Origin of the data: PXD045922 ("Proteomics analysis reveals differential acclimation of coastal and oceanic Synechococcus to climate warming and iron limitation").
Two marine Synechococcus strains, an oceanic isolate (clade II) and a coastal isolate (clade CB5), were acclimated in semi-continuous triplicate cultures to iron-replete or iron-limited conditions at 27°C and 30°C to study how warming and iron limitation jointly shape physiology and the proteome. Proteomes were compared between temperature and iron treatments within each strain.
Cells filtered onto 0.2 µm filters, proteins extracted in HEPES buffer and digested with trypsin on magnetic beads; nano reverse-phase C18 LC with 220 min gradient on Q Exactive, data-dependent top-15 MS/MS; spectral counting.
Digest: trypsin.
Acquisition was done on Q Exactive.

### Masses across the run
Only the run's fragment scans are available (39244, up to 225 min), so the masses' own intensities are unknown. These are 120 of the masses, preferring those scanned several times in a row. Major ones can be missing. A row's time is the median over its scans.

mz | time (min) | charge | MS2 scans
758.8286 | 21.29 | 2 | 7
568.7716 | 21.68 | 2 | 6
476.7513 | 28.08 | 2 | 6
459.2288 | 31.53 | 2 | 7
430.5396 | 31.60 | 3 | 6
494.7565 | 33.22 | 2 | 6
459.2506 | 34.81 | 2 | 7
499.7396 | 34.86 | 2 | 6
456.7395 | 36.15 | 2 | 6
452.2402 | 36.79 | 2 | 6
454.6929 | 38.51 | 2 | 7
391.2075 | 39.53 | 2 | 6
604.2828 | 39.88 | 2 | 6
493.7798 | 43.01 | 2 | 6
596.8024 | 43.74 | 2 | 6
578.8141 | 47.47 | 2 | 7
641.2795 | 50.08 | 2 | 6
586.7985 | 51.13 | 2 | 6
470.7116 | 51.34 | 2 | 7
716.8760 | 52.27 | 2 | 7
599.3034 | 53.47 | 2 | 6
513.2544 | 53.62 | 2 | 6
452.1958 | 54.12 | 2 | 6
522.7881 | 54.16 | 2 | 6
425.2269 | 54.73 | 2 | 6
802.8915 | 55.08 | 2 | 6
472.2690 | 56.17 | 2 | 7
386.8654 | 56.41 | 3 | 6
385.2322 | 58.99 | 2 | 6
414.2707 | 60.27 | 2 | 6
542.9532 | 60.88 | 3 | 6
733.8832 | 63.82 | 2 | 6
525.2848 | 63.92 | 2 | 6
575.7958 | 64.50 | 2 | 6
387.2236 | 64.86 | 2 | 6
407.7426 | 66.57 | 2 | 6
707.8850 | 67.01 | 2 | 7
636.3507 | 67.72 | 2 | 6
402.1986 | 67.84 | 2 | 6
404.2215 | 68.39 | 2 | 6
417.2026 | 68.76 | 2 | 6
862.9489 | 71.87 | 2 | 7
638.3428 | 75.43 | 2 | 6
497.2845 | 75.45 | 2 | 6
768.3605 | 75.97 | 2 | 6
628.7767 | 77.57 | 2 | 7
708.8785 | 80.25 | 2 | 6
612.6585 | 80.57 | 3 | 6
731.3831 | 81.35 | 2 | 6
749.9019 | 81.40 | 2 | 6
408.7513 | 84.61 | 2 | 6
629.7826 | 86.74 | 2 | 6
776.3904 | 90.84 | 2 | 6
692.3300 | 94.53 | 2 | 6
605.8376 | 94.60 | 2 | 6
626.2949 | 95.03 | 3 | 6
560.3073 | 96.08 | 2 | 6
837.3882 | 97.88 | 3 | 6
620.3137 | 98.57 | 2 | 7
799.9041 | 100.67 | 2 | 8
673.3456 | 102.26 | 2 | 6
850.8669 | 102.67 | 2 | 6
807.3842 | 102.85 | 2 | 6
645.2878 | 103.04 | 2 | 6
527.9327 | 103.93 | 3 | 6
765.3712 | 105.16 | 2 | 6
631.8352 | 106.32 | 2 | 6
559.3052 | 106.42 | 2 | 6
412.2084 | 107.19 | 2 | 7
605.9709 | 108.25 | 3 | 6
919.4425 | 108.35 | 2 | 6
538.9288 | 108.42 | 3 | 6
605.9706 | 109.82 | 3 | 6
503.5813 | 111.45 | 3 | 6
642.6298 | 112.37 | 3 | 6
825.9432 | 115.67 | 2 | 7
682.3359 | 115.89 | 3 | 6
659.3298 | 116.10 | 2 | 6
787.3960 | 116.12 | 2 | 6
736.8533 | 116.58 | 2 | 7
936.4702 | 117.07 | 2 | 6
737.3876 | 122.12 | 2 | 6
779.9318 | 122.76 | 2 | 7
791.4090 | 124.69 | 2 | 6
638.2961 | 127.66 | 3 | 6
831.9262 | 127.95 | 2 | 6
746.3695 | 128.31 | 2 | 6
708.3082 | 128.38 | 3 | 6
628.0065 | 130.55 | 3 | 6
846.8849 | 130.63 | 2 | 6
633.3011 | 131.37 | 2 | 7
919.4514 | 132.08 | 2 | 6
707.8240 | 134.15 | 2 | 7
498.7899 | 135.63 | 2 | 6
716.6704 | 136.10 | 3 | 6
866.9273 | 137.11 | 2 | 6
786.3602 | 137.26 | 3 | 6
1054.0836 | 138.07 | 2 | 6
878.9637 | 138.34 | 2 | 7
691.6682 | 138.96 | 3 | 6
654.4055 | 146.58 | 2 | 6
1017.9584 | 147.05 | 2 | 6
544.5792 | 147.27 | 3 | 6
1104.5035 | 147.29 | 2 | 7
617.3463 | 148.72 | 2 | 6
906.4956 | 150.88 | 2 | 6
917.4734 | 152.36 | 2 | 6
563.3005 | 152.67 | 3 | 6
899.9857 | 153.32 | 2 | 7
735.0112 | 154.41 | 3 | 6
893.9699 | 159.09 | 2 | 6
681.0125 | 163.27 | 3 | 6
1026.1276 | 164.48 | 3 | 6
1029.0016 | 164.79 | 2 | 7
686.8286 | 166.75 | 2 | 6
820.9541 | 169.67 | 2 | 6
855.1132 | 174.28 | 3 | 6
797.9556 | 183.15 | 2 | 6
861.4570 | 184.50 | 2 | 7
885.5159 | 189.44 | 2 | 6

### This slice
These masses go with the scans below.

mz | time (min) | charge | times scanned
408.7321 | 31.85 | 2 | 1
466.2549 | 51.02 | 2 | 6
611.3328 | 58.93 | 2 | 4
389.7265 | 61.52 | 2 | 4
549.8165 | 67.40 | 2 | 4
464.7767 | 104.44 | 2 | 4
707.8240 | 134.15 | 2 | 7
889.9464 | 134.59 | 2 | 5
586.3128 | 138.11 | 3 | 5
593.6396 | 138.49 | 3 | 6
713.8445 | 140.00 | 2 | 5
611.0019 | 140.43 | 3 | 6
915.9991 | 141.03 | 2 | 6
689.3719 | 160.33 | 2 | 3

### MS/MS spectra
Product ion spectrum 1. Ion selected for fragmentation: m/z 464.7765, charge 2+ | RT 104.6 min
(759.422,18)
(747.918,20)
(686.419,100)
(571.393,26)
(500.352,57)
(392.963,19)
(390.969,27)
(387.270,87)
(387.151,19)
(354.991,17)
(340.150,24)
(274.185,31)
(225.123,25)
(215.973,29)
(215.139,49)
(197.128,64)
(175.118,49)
Ions assigned:
- 175.118: y1 +R
- 274.185: y2 +V
- 387.270: y3 +I
- 500.352: y4 +L
- 571.393: y5 +A
- 686.419: y6 +D
- 225.123: b2-H2O
- 340.150: b3-H2O
- 215.139: a2
Putative peptide: ELDALIVR (prob. 99%)

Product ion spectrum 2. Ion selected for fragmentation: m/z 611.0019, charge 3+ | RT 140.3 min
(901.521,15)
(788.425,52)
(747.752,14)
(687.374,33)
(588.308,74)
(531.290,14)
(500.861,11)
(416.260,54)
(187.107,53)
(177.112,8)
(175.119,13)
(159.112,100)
Ions assigned:
- 175.119: y1 +R
- 416.260: y4 +GIA
- 531.290: y5 +D
- 588.308: y6 +G
- 687.374: y7 +V
- 788.425: y8 +T
- 187.107: b2 +SV
- 159.112: a2
Putative peptide: SVSVSNVGTVLTVGDGIAR (prob. 90%)

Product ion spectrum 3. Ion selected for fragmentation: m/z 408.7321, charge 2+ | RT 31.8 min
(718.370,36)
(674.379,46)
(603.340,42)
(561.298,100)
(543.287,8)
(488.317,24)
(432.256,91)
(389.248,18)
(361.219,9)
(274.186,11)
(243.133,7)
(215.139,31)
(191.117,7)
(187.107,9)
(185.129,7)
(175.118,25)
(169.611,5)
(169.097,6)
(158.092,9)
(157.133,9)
Ions assigned:
- 175.118: y1 +R
- 274.186: y2 +V
- 361.219: y3 +S
- 432.256: y4 +A
- 561.298: y5 +E
- 674.379: y6 +L
- 158.092: y1-NH3
- 157.133: internal-AL-CO
- 169.097: internal-SV-H2O
- 185.129: internal-AL
- 187.107: internal-SV
- 215.139: internal-LE-CO
- 243.133: internal-LE
Putative peptide: AALEASVR (prob. 99%)

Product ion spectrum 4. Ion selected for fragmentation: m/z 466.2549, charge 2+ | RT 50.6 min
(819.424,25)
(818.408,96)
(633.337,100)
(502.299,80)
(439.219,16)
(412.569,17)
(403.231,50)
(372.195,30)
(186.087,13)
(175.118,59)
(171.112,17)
Ions assigned:
- 175.118: y1 +R
- 403.231: y3 +VE
- 502.299: y4 +V
- 633.337: y5 +M
- 818.408: y7 +GQ
- 171.112: b2 +LG
- 372.195: y6-H2O 2+
- 186.087: internal-GQ
Putative peptide: LGQMVVER (prob. 99%)

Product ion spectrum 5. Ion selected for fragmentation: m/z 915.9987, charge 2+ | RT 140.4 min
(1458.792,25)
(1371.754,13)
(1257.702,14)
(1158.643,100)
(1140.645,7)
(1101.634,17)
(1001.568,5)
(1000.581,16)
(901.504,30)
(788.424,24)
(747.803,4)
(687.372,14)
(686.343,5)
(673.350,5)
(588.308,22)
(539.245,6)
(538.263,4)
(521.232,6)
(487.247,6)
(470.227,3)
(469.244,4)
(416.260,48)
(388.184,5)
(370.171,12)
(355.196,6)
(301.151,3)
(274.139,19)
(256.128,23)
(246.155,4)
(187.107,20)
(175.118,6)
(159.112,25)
Same neutral mass as scan 2, at another charge and at about the same time. The peaks in common include scan 2's b2, y1, y4, y6, y7 and y8.
Ions assigned:
- 175.118: y1 +R
- 246.155: y2 +A
- 416.260: y4 +GI
- 588.308: y6 +GD
- 687.372: y7 +V
- 788.424: y8 +T
- 901.504: y9 +L
- 1000.581: y10 +V
- 1158.643: y12 +GT
- 1257.702: y13 +V
- 1371.754: y14 +N
- 1458.792: y15 +S
- 187.107: b2 +SV
- 274.139: b3 +S
- 673.350: b7
- 256.128: b3-H2O
- 355.196: b4-H2O
- 159.112: a2
- 301.151: internal-VSN
- 388.184: internal-SVSN
Putative peptide: SVSVSNVGTVLTVGDGIAR (prob. 99%)

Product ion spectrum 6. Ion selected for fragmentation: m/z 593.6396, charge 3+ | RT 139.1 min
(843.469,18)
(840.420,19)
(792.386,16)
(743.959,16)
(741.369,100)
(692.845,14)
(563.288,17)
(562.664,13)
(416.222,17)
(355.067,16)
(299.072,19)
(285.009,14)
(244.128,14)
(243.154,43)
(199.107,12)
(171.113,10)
Ions assigned:
- 416.222: y4
- 563.288: y5 +F
- 692.845: y13 2+
- 741.369: y14 2+ +P
- 840.420: y16 2+ +PT
- 171.113: internal-AV
- 199.107: internal-PT
Putative peptide: VPTPNVSAVDLTFGPSR, carrying a sodium ion in place of a proton (+21.982 Da) at an undetermined site (prob. 40%)

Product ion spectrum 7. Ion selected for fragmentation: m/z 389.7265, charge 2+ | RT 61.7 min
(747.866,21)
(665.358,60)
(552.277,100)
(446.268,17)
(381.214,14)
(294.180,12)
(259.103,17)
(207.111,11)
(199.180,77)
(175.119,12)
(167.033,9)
Ions assigned:
- 294.180: y2 +FK
- 381.214: y3 +S
- 552.277: y5 +GN
- 665.358: y6 +L
- 199.180: a2
- 259.103: internal-GNS
Putative peptide: LLGNSFK (prob. 99%)

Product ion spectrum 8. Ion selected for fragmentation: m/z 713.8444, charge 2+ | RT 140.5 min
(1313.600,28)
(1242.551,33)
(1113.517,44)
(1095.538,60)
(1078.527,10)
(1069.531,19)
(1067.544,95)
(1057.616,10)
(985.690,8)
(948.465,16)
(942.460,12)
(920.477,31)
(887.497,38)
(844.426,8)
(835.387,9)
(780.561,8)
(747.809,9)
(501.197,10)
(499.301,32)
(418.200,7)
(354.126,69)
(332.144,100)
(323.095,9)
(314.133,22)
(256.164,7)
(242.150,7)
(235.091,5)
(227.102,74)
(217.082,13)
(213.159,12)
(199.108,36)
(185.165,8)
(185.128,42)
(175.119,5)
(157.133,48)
Ions assigned:
- 235.091: y2 +ES
- 332.144: y3 +P
- 920.477: y8
- 1242.551: y11 +E[+21.9819]GN
- 1313.600: y12 +A
- 185.128: b2 +LA
- 835.387: b8
- 948.465: b9 +L
- 1095.538: b10 +F
- 217.082: y2-H2O
- 314.133: y3-H2O
- 1078.527: b10-NH3
- 157.133: a2
- 1067.544: a10
- 199.108: internal-PE-CO
- 227.102: internal-PE
- 242.150: internal-IQ
- 323.095: internal-E[+21.9819]GN
Putative peptide: LAEGNSIQLFPES plus a sodium ion in place of a proton (+21.982 Da), site not determined (prob. 90%)

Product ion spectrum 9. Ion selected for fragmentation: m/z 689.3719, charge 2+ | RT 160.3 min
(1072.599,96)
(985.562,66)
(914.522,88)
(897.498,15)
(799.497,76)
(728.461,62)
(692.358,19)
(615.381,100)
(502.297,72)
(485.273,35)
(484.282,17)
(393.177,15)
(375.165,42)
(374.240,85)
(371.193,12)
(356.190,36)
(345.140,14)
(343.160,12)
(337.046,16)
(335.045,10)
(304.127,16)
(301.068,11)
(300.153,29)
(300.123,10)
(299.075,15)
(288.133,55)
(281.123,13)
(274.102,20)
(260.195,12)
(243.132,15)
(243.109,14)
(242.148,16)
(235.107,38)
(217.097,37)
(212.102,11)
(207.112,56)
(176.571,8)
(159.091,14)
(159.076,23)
Ions assigned:
- 260.195: y2 +LK
- 374.240: y3 +N
- 502.297: y4 +Q
- 615.381: y5 +L
- 728.461: y6 +L
- 799.497: y7 +A
- 914.522: y8 +D
- 985.562: y9 +A
- 1072.599: y10 +S
- 159.076: b2 +AS
- 393.177: b4 +FS
- 485.273: y4-NH3
- 897.498: y8-NH3
- 484.282: y9-H2O 2+
- 288.133: b3-H2O
- 375.165: b4-H2O
- 207.112: internal-SF-CO
- 217.097: internal-SF-H2O
- 235.107: internal-SF
- 242.148: internal-LQ
- 243.109: internal-QN
- 274.102: internal-SAD
- 300.153: internal-DAL
- 345.140: internal-SADA
- 356.190: internal-LQN
- 371.193: internal-ADAL
Putative peptide: ASFSADALLQNLK (prob. 99%)

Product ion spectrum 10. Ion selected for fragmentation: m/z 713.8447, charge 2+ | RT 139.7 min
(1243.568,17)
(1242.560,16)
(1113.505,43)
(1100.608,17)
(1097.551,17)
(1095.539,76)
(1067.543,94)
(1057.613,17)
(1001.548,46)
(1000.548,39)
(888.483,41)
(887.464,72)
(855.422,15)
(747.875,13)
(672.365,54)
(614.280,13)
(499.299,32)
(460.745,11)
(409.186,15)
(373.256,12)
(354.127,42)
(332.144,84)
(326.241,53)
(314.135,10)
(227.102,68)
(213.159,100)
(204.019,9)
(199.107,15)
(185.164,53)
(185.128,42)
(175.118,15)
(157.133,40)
Ions assigned:
- 354.127: y3 +PE[+21.9819]S
- 614.280: y5 +LF
- 855.422: y7 +IQ
- 1242.560: y11
- 185.128: b2 +LA
- 157.133: a2
- 1243.568: y11 isotope
Putative peptide: LAEGNSIQLFPES plus a sodium ion in place of a proton (+21.982 Da), site not determined (prob. 40%)

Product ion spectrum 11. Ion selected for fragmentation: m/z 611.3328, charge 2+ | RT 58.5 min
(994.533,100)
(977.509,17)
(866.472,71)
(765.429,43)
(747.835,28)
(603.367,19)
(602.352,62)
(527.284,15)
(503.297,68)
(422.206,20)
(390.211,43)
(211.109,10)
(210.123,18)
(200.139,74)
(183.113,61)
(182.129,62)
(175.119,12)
Ions assigned:
- 175.119: y1 +R
- 390.211: y3 +SQ
- 503.297: y4 +I
- 765.429: y6 +YV
- 866.472: y7 +T
- 994.533: y8 +Q
- 977.509: y8-NH3
- 210.123: b2-H2O
- 211.109: b2-NH3
- 200.139: a2
Putative peptide: QVQTYVISQR (prob. 99%)

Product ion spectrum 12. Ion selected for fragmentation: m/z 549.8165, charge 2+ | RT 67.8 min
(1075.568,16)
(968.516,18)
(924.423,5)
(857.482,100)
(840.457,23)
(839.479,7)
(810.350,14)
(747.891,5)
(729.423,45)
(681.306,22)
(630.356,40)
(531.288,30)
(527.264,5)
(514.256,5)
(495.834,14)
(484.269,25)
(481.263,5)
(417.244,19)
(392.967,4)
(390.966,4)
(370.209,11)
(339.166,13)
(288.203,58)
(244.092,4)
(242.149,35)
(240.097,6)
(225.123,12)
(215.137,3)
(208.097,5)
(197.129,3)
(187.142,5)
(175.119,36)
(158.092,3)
Ions assigned:
- 175.119: y1 +R
- 288.203: y2 +L
- 417.244: y3 +E
- 531.288: y4 +N
- 630.356: y5 +V
- 729.423: y6 +V
- 857.482: y7 +Q
- 242.149: b2 +IQ
- 370.209: b3 +Q
- 158.092: y1-NH3
- 514.256: y4-NH3
- 839.479: y7-H2O
- 840.457: y7-NH3
- 968.516: y8-NH3
- 484.269: y8-H2O 2+
- 225.123: b2-NH3
- 244.092: internal-NE
Putative peptide: IQQVVNELR (prob. 99%)

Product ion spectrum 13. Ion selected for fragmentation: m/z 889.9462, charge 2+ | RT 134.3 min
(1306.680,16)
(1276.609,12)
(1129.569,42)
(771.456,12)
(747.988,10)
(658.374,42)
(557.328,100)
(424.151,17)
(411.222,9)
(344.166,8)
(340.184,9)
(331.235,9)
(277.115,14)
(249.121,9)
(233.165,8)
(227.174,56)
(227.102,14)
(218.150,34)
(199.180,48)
Ions assigned:
- 218.150: y2 +AK
- 331.235: y3 +I
- 557.328: y5 +PE
- 658.374: y6 +T
- 771.456: y7 +I
- 1129.569: y11
- 1276.609: y12 +M[+15.9949]
- 227.174: b2 +IL
- 199.180: a2
- 227.102: internal-PE
- 249.121: internal-FE-CO
- 277.115: internal-FE
- 340.184: internal-PEI
- 411.222: internal-PEIA
- 424.151: internal-FEM[+15.9949]
Putative peptide: ILFEM[+15.9949]GGDEITPEIAK (prob. 99%)

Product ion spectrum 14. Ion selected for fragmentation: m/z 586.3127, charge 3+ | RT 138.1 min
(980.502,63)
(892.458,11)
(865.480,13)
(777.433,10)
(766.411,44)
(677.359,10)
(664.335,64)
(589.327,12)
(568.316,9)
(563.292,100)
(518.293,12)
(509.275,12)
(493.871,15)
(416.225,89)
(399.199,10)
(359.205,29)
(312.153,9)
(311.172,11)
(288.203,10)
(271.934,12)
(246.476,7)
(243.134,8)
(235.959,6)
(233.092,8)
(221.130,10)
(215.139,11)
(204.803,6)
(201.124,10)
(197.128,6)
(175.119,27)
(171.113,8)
Ions assigned:
- 175.119: y1 +R
- 359.205: y3 +PS
- 416.225: y4 +G
- 563.292: y5 +F
- 664.335: y6 +T
- 777.433: y7 +L
- 892.458: y8 +D
- 197.128: b2 +VP
- 509.275: b5 +TPN
- 766.411: b8 +VSA
- 865.480: b9 +V
- 980.502: b10 +D
- 399.199: y4-NH3
- 677.359: b7-H2O
- 171.113: internal-AV
- 215.139: internal-LT
- 311.172: internal-PNV
Putative peptide: VPTPNVSAVDLTFGPSR (prob. 98%)

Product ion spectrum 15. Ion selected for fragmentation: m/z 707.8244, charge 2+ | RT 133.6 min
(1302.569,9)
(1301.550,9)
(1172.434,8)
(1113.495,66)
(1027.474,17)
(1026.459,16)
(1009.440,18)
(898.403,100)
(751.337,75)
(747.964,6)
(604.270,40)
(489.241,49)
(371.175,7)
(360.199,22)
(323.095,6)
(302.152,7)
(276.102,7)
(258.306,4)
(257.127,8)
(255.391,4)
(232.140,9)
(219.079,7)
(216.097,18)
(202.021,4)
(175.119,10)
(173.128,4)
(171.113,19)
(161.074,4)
Ions assigned:
- 175.119: y1 +R
- 232.140: y2 +G
- 360.199: y3 +Q
- 489.241: y4 +E
- 604.270: y5 +D
- 751.337: y6 +F
- 898.403: y7 +F
- 1026.459: y8 +Q
- 1113.495: y9 +S
- 1301.550: y11 +GM
- 171.113: b2 +LG
- 302.152: b3 +M
- 1009.440: y8-NH3
- 371.175: b4-H2O
- 216.097: internal-SQ
- 219.079: internal-MS
- 276.102: internal-GMS
Putative peptide: LGMSQFFDEQGR (prob. 99%)

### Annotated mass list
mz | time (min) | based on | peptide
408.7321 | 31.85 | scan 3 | AALEASVR
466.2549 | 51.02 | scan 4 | LGQMVVER
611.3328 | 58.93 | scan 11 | QVQTYVISQR
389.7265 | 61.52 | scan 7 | LLGNSFK
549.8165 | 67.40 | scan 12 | IQQVVNELR
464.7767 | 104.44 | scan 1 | ELDALIVR
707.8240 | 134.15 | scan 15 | LGMSQFFDEQGR
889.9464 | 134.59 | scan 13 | ILFEM[+15.9949]GGDEITPEIAK
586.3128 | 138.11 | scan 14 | VPTPNVSAVDLTFGPSR
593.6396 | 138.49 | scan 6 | VPTPNVSAVDLTFGPSR + a sodium ion in place of a proton (+21.982 Da) (site open) (only a guess)
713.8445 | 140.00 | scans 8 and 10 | LAEGNSIQLFPES and a sodium ion in place of a proton (+21.982 Da), position not fixed by the fragments
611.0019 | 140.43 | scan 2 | SVSVSNVGTVLTVGDGIAR
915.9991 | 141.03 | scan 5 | SVSVSNVGTVLTVGDGIAR
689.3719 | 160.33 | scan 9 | ASFSADALLQNLK